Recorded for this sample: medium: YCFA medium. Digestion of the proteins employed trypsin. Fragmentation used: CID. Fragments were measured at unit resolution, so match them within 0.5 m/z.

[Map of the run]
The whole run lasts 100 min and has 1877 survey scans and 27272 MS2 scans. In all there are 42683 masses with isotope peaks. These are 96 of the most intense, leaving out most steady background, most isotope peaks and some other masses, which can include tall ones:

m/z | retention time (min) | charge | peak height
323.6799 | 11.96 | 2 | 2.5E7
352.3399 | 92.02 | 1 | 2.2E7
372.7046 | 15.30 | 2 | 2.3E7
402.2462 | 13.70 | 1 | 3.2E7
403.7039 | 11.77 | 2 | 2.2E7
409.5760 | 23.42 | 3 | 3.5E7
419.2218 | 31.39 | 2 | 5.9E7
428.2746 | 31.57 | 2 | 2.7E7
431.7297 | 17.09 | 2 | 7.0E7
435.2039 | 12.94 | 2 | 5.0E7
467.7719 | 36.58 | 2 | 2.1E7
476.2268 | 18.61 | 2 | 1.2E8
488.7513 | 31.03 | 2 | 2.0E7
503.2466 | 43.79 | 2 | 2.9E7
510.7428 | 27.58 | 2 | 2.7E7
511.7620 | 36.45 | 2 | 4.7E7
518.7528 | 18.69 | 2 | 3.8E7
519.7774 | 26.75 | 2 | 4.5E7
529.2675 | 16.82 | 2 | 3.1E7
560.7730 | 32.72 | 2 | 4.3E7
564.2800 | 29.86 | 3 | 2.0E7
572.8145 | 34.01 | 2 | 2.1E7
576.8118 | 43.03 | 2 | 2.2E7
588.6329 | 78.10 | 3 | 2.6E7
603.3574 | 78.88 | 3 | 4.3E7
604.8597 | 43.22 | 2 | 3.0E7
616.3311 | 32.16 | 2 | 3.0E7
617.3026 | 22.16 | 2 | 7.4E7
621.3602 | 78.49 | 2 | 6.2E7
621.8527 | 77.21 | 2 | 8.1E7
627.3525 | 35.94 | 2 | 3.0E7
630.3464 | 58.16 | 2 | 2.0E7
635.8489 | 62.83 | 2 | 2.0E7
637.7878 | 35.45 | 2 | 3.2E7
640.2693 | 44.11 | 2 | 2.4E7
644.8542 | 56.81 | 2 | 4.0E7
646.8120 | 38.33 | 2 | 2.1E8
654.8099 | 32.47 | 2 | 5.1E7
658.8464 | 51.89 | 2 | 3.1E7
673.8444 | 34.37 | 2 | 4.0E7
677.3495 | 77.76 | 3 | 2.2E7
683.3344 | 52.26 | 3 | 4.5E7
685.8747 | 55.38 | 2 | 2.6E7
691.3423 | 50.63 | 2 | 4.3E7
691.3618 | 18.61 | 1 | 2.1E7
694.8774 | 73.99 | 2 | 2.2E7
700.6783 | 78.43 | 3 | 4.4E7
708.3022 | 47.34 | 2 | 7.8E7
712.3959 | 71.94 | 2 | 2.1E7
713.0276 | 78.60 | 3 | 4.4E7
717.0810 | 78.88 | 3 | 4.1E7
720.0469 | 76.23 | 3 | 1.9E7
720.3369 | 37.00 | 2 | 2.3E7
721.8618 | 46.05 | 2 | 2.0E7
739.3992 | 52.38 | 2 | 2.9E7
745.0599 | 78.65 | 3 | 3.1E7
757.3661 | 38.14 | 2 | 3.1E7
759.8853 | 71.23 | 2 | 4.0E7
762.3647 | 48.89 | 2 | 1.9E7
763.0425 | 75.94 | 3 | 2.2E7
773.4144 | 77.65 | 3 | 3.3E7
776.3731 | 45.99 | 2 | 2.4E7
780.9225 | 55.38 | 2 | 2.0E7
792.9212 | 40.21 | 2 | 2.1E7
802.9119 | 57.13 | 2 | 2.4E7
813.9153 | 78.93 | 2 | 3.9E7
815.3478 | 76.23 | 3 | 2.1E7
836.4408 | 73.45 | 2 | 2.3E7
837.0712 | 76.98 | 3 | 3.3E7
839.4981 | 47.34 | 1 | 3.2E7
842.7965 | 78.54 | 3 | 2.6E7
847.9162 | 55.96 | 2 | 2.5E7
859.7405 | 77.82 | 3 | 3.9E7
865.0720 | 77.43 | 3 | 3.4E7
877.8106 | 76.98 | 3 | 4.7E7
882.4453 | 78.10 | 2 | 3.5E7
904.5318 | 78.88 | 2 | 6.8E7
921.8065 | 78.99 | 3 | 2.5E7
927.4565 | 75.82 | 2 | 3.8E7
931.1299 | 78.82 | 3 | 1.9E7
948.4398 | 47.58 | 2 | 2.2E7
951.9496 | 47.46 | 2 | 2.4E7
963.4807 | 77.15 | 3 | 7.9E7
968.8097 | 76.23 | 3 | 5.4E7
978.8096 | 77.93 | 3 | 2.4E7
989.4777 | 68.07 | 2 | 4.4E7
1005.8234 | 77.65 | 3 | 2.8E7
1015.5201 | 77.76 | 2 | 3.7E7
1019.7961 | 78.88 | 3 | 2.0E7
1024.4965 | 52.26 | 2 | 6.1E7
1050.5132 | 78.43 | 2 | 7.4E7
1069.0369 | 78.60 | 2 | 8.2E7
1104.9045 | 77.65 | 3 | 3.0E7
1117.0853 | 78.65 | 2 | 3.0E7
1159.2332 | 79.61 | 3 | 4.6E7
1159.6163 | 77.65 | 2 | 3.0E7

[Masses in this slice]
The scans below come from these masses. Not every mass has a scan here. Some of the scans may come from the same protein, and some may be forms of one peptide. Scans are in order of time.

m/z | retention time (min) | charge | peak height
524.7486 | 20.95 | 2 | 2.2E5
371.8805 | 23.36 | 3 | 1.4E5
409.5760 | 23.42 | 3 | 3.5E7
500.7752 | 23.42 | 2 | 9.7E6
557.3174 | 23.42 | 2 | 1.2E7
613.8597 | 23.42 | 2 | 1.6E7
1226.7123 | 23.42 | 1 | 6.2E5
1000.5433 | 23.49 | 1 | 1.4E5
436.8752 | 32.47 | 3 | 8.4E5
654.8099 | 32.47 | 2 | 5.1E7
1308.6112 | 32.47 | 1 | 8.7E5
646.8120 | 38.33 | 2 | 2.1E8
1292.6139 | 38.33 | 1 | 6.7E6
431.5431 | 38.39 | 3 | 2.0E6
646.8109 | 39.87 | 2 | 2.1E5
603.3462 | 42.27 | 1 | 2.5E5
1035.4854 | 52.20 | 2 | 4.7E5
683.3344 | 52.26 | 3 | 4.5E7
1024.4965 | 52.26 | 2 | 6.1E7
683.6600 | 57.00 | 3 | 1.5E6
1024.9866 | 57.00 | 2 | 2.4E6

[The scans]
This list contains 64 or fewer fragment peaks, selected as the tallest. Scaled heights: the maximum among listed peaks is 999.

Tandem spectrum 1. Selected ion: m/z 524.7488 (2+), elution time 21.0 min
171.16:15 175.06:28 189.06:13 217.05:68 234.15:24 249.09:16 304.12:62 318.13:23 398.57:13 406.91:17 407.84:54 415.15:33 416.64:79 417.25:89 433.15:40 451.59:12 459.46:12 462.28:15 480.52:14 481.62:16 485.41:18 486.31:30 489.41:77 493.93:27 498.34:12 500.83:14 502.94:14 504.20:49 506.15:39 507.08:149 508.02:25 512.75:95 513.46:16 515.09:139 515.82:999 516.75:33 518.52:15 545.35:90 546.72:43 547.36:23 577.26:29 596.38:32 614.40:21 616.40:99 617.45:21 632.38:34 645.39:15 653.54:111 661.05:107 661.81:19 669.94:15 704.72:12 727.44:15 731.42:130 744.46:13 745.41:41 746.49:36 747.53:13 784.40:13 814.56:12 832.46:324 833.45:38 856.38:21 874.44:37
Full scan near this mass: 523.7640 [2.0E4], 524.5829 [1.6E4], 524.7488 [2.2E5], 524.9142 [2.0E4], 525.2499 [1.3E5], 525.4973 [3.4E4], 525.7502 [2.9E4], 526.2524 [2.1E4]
Suggested sequence: TDTDAQLER, probability 0.99
Identified fragments: 175.06 -> y1; 217.05 -> b2; 304.12 -> y2; 318.13 -> b3; 415.15 -> b4-H2O; 417.25 -> y3; 433.15 -> b4; 486.31 -> b5-H2O; 504.20 -> b5; 515.82 -> precursor-H2O^2; 545.35 -> y4; 614.40 -> b6-H2O; 616.40 -> y5; 617.45 -> y5 iso1; 632.38 -> b6; 731.42 -> y6; 745.41 -> b7; 832.46 -> y7; 833.45 -> y7 iso1; 856.38 -> b8-H2O; 874.44 -> b8

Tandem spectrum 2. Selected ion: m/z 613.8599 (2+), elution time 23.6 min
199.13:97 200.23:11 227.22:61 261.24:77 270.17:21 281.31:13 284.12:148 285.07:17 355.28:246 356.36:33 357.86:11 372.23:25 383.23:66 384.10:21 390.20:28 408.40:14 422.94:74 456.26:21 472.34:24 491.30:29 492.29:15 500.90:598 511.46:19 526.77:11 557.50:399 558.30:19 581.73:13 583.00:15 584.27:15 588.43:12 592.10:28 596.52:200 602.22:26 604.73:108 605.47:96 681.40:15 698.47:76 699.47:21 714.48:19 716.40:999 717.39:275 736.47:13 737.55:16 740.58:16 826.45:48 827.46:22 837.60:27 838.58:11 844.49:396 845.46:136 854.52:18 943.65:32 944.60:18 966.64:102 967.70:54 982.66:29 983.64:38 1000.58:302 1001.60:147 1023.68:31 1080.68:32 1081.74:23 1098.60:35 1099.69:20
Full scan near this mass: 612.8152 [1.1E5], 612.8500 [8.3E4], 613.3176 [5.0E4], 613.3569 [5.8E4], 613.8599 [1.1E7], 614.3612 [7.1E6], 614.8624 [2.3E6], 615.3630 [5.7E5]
Suggested sequence: LLGVKPQTEGGK, probability 0.99
Identified fragments: 199.13 -> a2; 227.22 -> b2; 261.24 -> y3; 284.12 -> b3; 355.28 -> a4; 372.23 -> y4-H2O; 383.23 -> b4; 384.10 -> b4 iso1; 390.20 -> y4; 422.94 -> y8^2; 472.34 -> y9^2; 491.30 -> y5; 500.90 -> y10^2; 557.50 -> y11^2; 602.22 -> y6-NH3; 604.73 -> precursor-H2O^2; 698.47 -> y7-H2O; 716.40 -> y7; 717.39 -> y7 iso1; 736.47 -> b7; 826.45 -> y8-H2O; 837.60 -> b8; 838.58 -> b8 iso1; 844.49 -> y8; 845.46 -> y8 iso1; 943.65 -> y9; 944.60 -> y9 iso1; 966.64 -> b9; 967.70 -> b9 iso1; 982.66 -> y10-H2O; 983.64 -> y10-NH3; 1000.58 -> y10; 1001.60 -> y10 iso1; 1023.68 -> b10; 1080.68 -> b11; 1081.74 -> b11 iso1

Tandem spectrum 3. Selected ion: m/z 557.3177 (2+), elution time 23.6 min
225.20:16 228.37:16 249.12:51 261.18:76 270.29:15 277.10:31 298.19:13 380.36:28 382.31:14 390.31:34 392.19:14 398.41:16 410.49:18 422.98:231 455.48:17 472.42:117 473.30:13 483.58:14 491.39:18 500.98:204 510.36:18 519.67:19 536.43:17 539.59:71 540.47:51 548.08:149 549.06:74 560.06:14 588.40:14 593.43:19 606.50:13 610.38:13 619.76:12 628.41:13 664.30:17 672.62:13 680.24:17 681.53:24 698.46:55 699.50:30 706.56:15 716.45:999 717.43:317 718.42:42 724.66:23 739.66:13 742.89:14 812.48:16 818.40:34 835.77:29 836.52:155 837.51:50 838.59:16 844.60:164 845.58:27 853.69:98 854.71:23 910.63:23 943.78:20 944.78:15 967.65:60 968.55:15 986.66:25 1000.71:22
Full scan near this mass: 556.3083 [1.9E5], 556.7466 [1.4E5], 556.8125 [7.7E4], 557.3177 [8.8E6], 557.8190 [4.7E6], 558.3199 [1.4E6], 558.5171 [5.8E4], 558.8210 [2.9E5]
Relative to scan 2, this peptide measures about 113.08 Da lighter. The two peak together, so the shorter may have broken off the longer in the ion source. Shared peaks include scan 2's y3, y4, y7, y8, y8^2, y9^2, y10 and y10^2. Shifted by that mass: that scan's b8 to 724.66 (b7 here), b9 to 853.69 (b8 here), b10 to 910.63 (b9 here), b11 to 967.65 (b10 here).
Suggested sequence: LGVKPQTEGGK, probability 0.99
Identified fragments: 261.18 -> y3; 380.36 -> b4-H2O; 390.31 -> y4; 422.98 -> y8^2; 472.42 -> y9^2; 500.98 -> y10^2; 548.08 -> precursor-H2O^2; 698.46 -> y7-H2O; 716.45 -> y7; 717.43 -> y7 iso1; 724.66 -> b7; 836.52 -> b8-NH3; 837.51 -> b8-NH3 iso1; 844.60 -> y8; 845.58 -> y8 iso1; 853.69 -> b8; 854.71 -> b8 iso1; 910.63 -> b9; 967.65 -> b10; 968.55 -> b10 iso1; 1000.71 -> y10

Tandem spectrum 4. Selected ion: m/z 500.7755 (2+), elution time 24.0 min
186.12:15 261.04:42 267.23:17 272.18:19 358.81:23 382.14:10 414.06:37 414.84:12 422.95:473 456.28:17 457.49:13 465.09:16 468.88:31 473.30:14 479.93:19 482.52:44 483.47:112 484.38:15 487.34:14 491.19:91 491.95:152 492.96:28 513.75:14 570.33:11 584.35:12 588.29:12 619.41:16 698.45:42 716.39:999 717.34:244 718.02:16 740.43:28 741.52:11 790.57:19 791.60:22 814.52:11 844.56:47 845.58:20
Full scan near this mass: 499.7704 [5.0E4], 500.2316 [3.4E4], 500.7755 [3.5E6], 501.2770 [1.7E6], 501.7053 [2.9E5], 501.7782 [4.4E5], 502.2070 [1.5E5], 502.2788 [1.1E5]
Against scan 3, the neutral mass is about 113.08 Da lighter. The two peak together, so the shorter may have broken off the longer in the ion source. Shared peaks include that scan's y3, y7, y8 and y8^2. Moved by the same mass: that scan's b8 to 740.43 (b7 here).
Suggested sequence: GVKPQTEGGK, probability 0.99
Identified fragments: 261.04 -> y3; 358.81 -> y7^2; 422.95 -> y8^2; 491.19 -> y5; 491.95 -> precursor-H2O^2; 698.45 -> y7-H2O; 716.39 -> y7; 717.34 -> y7 iso1; 740.43 -> b7; 741.52 -> b7 iso1; 844.56 -> y8; 845.58 -> y8 iso1

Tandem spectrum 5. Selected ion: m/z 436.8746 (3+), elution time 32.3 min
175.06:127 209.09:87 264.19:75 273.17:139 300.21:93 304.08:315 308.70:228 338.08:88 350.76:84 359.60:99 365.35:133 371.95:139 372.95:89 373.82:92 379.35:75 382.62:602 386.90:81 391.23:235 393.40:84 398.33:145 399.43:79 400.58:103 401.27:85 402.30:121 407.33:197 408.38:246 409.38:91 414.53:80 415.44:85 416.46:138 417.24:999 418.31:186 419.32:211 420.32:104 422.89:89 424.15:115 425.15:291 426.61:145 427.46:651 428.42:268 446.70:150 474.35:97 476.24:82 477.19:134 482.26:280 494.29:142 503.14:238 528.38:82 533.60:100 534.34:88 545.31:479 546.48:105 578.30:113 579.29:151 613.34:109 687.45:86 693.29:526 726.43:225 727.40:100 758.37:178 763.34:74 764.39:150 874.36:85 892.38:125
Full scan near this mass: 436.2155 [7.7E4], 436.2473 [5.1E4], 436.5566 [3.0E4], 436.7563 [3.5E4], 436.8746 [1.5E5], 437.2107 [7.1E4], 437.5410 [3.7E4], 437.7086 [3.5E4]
Compared with scan 1, the neutral mass is about 260.12 Da heavier. Recurring here: scan 1's y1, y2, y3 and y4. Shifted by that mass: scan 1's b2 to 477.19 (b4 here), b3 to 578.30 (b5 here), b4 to 693.29 (b6 here), b5 to 764.39 (b7 here), b6 to 892.38 (b8 here).
Suggested sequence: M(ox)LTDTDAQLER, probability 0.99
Identified fragments: 175.06 -> y1; 264.19 -> y4-H2O^2; 273.17 -> y4^2; 304.08 -> y2; 308.70 -> y5^2; 373.82 -> b7-H2O^2; 382.62 -> b7^2; 417.24 -> y3; 418.31 -> y3 iso1; 446.70 -> b8^2; 474.35 -> y8^2; 477.19 -> b4; 503.14 -> b9^2; 545.31 -> y4; 546.48 -> y4 iso1; 578.30 -> b5; 693.29 -> b6; 764.39 -> b7; 874.36 -> b8-H2O; 892.38 -> b8

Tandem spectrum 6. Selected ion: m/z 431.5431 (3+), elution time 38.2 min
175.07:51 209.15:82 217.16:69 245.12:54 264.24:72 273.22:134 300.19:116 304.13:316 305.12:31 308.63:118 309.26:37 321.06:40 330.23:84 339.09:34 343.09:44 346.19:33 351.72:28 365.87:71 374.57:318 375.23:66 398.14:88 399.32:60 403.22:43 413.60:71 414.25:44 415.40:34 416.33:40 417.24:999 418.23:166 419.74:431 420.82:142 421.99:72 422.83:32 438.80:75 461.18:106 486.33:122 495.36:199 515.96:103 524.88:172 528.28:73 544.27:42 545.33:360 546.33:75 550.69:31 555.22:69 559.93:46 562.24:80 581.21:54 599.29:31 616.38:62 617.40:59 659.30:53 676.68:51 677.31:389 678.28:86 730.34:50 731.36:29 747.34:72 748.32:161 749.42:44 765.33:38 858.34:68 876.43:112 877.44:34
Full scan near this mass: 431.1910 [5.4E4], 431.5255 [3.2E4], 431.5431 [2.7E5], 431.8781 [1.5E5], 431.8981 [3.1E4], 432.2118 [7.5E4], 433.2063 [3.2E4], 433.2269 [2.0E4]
Relative to scan 5, this peptide measures about 15.99 Da lighter. The peaks in common include that scan's y1, y2, y3, y4 and y5^2. Moved by the same mass, divided by the ion's charge: that scan's b4 to 461.18, b5 to 562.24, b6 to 677.31, b7 to 748.32, b7^2 to 374.57.
Suggested sequence: MLTDTDAQLER, probability 0.99
Identified fragments: 175.07 -> y1; 209.15 -> y3^2; 217.16 -> a2; 245.12 -> b2; 304.13 -> y2; 308.63 -> y5^2; 330.23 -> b6-H2O^2; 339.09 -> b6^2; 346.19 -> b3; 374.57 -> b7^2; 417.24 -> y3; 418.23 -> y3 iso1; 461.18 -> b4; 486.33 -> b9-H2O^2; 495.36 -> b9^2; 515.96 -> y9-H2O^2; 524.88 -> y9^2; 528.28 -> y4-NH3; 544.27 -> b5-H2O; 545.33 -> y4; 546.33 -> y4 iso1; 562.24 -> b5; 616.38 -> y5; 659.30 -> b6-H2O; 677.31 -> b6; 678.28 -> b6 iso1; 730.34 -> b7-H2O; 748.32 -> b7; 749.42 -> b7 iso1; 858.34 -> b8-H2O; 876.43 -> b8; 877.44 -> b8 iso1

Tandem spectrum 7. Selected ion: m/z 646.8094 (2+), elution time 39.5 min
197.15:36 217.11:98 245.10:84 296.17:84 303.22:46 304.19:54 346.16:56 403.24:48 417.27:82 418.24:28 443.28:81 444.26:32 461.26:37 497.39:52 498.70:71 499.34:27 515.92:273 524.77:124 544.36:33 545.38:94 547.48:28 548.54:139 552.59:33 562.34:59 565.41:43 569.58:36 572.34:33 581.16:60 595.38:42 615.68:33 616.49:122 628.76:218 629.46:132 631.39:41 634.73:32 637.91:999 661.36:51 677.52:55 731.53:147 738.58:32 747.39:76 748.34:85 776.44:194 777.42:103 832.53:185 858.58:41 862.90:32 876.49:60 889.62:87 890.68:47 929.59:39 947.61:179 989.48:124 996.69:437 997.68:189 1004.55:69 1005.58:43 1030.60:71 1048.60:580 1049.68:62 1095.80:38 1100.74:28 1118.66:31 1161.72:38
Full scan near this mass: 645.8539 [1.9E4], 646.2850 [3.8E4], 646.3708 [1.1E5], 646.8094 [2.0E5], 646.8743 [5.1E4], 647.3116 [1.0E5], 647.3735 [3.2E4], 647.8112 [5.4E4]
Same neutral mass as scan 6, at another charge. Shared peaks include that scan's b6, b7, b8, y2, y3, y4, y5 and y9^2.
Suggested sequence: MLTDTDAQLER, probability 0.99
Identified fragments: 217.11 -> a2; 245.10 -> b2; 304.19 -> y2; 346.16 -> b3; 417.27 -> y3; 418.24 -> y3 iso1; 443.28 -> b4-H2O; 444.26 -> b4-H2O iso1; 461.26 -> b4; 515.92 -> y9-H2O^2; 524.77 -> y9^2; 544.36 -> b5-H2O; 545.38 -> y4; 562.34 -> b5; 616.49 -> y5; 637.91 -> precursor-H2O^2; 677.52 -> b6; 731.53 -> y6; 748.34 -> b7; 832.53 -> y7; 858.58 -> b8-H2O; 876.49 -> b8; 929.59 -> y8-H2O; 947.61 -> y8; 989.48 -> b9; 1030.60 -> y9-H2O; 1048.60 -> y9; 1049.68 -> y9 iso1; 1118.66 -> b10; 1161.72 -> y10

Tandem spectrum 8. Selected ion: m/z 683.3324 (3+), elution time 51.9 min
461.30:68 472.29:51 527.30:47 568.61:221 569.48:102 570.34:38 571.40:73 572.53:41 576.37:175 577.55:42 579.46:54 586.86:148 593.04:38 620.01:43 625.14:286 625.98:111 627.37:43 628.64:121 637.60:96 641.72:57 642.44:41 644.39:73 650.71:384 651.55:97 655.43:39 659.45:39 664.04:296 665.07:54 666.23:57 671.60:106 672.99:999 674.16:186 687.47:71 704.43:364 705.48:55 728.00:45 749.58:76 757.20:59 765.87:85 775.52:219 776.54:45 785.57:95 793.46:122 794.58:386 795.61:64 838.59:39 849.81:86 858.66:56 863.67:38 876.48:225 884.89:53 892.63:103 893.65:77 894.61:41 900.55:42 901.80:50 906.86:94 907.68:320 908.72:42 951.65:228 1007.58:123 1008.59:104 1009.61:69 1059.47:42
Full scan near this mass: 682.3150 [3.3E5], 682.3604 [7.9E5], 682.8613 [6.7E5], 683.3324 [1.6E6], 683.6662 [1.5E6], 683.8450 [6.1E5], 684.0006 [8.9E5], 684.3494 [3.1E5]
Suggested sequence: FNAQGWGPSNLTAQGDSAVK, probability 0.99
Identified fragments: 461.30 -> b4; 576.37 -> y6; 577.55 -> y6 iso1; 586.86 -> b11^2 or y12-H2O^2; 637.60 -> b12^2; 644.39 -> y13^2; 664.04 -> b13-H2O^2 or y14-H2O^2; 672.99 -> b13^2 or y14^2; 704.43 -> y7; 705.48 -> y7 iso1; 775.52 -> y8; 776.54 -> y8 iso1; 785.57 -> y16-H2O^2; 794.58 -> y16^2; 876.48 -> y9; 951.65 -> b19^2; 1059.47 -> b10

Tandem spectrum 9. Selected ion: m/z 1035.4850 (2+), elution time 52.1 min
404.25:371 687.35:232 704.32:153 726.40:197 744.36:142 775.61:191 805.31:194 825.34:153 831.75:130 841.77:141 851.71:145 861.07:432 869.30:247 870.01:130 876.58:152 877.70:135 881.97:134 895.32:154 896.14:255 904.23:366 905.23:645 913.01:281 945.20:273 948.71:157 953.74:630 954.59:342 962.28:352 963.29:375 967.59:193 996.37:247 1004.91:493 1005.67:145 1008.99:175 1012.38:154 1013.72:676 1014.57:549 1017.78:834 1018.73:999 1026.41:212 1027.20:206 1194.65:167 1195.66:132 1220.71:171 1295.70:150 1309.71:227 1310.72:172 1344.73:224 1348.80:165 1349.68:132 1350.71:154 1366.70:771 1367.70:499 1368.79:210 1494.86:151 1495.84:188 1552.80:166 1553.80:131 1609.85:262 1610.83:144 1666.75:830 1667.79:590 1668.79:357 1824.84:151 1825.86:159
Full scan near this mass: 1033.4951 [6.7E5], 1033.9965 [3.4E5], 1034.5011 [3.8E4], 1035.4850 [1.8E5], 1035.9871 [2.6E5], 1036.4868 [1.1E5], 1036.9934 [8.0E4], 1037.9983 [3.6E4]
Suggested sequence: no confident match

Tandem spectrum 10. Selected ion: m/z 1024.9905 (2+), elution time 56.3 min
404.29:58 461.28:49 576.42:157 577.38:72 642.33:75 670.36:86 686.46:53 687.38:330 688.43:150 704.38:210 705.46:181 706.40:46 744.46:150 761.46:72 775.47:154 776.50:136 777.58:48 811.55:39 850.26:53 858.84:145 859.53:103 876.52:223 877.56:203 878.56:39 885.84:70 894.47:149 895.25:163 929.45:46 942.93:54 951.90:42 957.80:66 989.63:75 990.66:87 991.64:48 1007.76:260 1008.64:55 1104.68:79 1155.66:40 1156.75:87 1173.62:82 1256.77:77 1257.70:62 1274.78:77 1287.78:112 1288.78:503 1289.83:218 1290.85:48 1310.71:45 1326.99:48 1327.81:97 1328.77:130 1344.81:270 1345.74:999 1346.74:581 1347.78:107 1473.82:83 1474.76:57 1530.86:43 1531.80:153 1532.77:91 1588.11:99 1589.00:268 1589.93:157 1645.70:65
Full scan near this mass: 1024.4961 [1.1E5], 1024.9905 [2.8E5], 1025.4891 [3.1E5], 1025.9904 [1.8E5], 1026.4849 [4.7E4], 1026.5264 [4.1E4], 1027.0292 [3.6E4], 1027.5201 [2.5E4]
Against scan 8, the neutral mass is about 0.99 Da heavier. Recurring here: scan 8's b4, y6, y8 and y9.
Suggested sequence: FNAQGWGPSN(deam)LTAQGDSAVK, probability 0.65 or FNAQGWGPSNLTAQ(deam)GDSAVK, probability 0.20
Positional isomers that this scan does not fully resolve.
Identified fragments for the first candidate: 404.29 -> y4; 461.28 -> b4; 576.42 -> y6; 577.38 -> y6 iso1; 687.38 -> b6-NH3; 688.43 -> b6-NH3 iso1; 704.38 -> b6 or y7; 744.46 -> b7-NH3; 761.46 -> b7; 775.47 -> y8; 876.52 -> y9; 894.47 -> y18^2; 989.63 -> y10; 1104.68 -> y11; 1155.66 -> b11-H2O; 1173.62 -> b11; 1256.77 -> b12-H2O; 1274.78 -> b12; 1288.78 -> y13; 1289.83 -> y13 iso1; 1327.81 -> y14-H2O or b13-H2O; 1328.77 -> y14-NH3 or b13-NH3; 1345.74 -> y14; 1346.74 -> y14 iso1; 1473.82 -> b14; 1474.76 -> b14 iso1; 1530.86 -> b15; 1531.80 -> y15; 1532.77 -> y15 iso1; 1589.00 -> y16; 1589.93 -> y16 iso1; 1645.70 -> b16

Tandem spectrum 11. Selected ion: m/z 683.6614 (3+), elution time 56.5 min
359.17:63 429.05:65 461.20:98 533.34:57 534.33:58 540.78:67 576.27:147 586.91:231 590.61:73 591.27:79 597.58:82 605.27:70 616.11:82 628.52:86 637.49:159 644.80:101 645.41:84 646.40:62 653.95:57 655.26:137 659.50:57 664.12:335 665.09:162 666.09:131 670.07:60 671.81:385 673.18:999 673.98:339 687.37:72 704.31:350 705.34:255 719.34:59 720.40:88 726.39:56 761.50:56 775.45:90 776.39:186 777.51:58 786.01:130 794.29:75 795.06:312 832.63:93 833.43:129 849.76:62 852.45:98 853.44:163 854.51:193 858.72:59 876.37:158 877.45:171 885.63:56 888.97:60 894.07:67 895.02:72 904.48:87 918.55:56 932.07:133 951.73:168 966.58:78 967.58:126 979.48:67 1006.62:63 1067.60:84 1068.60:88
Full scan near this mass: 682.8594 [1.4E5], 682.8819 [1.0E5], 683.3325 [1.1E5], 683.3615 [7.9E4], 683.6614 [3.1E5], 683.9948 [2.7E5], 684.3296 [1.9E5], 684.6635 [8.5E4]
Compared with scan 8, the neutral mass is about 0.99 Da heavier. Shared peaks include scan 8's b4, b12^2, y6, y13^2 and y16^2.
Suggested sequence: FNAQGWGPSNLTAQ(deam)GDSAVK, probability 0.90 or FNAQGWGPSN(deam)LTAQGDSAVK, probability 0.05
Positional isomers that this scan does not fully resolve.
Identified fragments for the first candidate: 461.20 -> b4; 576.27 -> y6; 586.91 -> b11^2; 628.52 -> b12-H2O^2; 637.49 -> b12^2; 644.80 -> y13^2; 673.18 -> y14^2 or b13^2; 704.31 -> b6; 705.34 -> y7; 776.39 -> y8; 777.51 -> y8 iso1; 786.01 -> y16-H2O^2; 795.06 -> y16^2; 877.45 -> y9

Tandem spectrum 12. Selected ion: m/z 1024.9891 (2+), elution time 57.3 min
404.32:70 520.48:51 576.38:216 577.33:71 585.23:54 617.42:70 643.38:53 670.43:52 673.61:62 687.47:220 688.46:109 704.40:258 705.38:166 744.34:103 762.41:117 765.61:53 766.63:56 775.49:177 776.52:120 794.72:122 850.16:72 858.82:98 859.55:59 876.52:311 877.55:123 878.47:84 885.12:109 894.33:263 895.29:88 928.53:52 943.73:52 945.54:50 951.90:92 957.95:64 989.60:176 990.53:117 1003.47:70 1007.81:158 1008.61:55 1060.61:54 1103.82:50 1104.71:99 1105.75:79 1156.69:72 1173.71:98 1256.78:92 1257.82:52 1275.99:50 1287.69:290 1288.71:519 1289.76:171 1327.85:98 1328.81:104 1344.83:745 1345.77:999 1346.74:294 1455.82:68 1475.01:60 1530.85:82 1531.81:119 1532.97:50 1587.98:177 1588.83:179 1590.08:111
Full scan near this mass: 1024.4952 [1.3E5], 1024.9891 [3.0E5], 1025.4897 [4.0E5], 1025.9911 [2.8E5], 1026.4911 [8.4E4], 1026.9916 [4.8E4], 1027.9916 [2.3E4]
Suggested sequence: FNAQ(deam)GWGPSNLTAQGDSAVK, probability 0.40 or FN(deam)AQGWGPSNLTAQGDSAVK, probability 0.25
Positional isomers that this scan does not fully resolve.
Identified fragments for the first candidate: 404.32 -> y4; 576.38 -> y6; 577.33 -> y6 iso1; 687.47 -> y7-NH3 or b6-H2O; 704.40 -> y7; 705.38 -> b6; 744.34 -> b7-H2O; 762.41 -> b7; 775.49 -> y8; 794.72 -> y16^2; 850.16 -> y17-H2O^2; 876.52 -> y9; 877.55 -> y9 iso1; 928.53 -> b9-H2O; 989.60 -> y10; 990.53 -> y10 iso1; 1060.61 -> b10; 1156.69 -> b11-NH3; 1173.71 -> b11 or y12-NH3; 1287.69 -> y13; 1344.83 -> y14; 1345.77 -> b13; 1346.74 -> b13 iso1; 1455.82 -> b14-H2O; 1530.85 -> y15; 1587.98 -> y16; 1588.83 -> y16 iso1

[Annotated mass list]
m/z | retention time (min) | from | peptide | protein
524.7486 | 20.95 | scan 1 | TDTDAQLER | Arabinogalactan oligomer / maltooligosaccharide transport system substrate-binding protein (A0A1M6BE07)
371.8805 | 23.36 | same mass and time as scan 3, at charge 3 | LGVKPQTEGGK | Arabinogalactan oligomer / maltooligosaccharide transport system substrate-binding protein (A0A1M6BE07)
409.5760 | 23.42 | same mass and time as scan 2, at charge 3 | LLGVKPQTEGGK | Arabinogalactan oligomer / maltooligosaccharide transport system substrate-binding protein (A0A1M6BE07)
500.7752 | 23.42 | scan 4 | GVKPQTEGGK | Arabinogalactan oligomer / maltooligosaccharide transport system substrate-binding protein (A0A1M6BE07)
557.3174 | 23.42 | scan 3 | LGVKPQTEGGK | Arabinogalactan oligomer / maltooligosaccharide transport system substrate-binding protein (A0A1M6BE07)
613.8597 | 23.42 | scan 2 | LLGVKPQTEGGK | Arabinogalactan oligomer / maltooligosaccharide transport system substrate-binding protein (A0A1M6BE07)
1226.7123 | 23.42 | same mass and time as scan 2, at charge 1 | LLGVKPQTEGGK | Arabinogalactan oligomer / maltooligosaccharide transport system substrate-binding protein (A0A1M6BE07)
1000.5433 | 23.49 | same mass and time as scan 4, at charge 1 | GVKPQTEGGK | Arabinogalactan oligomer / maltooligosaccharide transport system substrate-binding protein (A0A1M6BE07)
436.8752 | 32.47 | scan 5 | M(ox)LTDTDAQLER | Arabinogalactan oligomer / maltooligosaccharide transport system substrate-binding protein (A0A1M6BE07)
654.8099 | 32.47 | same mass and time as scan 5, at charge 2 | M(ox)LTDTDAQLER | Arabinogalactan oligomer / maltooligosaccharide transport system substrate-binding protein (A0A1M6BE07)
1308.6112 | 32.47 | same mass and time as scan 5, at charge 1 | M(ox)LTDTDAQLER | Arabinogalactan oligomer / maltooligosaccharide transport system substrate-binding protein (A0A1M6BE07)
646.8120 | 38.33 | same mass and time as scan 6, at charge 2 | MLTDTDAQLER | Arabinogalactan oligomer / maltooligosaccharide transport system substrate-binding protein (A0A1M6BE07)
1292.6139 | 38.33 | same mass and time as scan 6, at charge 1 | MLTDTDAQLER | Arabinogalactan oligomer / maltooligosaccharide transport system substrate-binding protein (A0A1M6BE07)
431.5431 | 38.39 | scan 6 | MLTDTDAQLER | Arabinogalactan oligomer / maltooligosaccharide transport system substrate-binding protein (A0A1M6BE07)
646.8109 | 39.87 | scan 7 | MLTDTDAQLER | Arabinogalactan oligomer / maltooligosaccharide transport system substrate-binding protein (A0A1M6BE07)
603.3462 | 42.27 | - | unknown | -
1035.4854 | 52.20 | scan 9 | unknown | -
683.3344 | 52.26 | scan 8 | FNAQGWGPSNLTAQGDSAVK | Arabinogalactan oligomer / maltooligosaccharide transport system substrate-binding protein (A0A1M6BE07)
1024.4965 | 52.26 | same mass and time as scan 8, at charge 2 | FNAQGWGPSNLTAQGDSAVK | Arabinogalactan oligomer / maltooligosaccharide transport system substrate-binding protein (A0A1M6BE07)
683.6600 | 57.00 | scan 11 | FNAQGWGPSNLTAQ(deam)GDSAVK (site uncertain) | Arabinogalactan oligomer / maltooligosaccharide transport system substrate-binding protein (A0A1M6BE07)
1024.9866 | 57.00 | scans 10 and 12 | FNAQGWGPSN(deam)LTAQGDSAVK (site uncertain) | Arabinogalactan oligomer / maltooligosaccharide transport system substrate-binding protein (A0A1M6BE07)

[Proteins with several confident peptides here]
- Scans 1, 2, 3, 4, 5, 6, 7, 8, 10 and 11: 6 peptides of Arabinogalactan oligomer / maltooligosaccharide transport system substrate-binding protein (SAMN02745229_03142, A0A1M6BE07, Butyrivibrio fibrisolvens). These scans cover residues 335-346 and 356-386 of its 452 residues. Scan 12 may belong here too.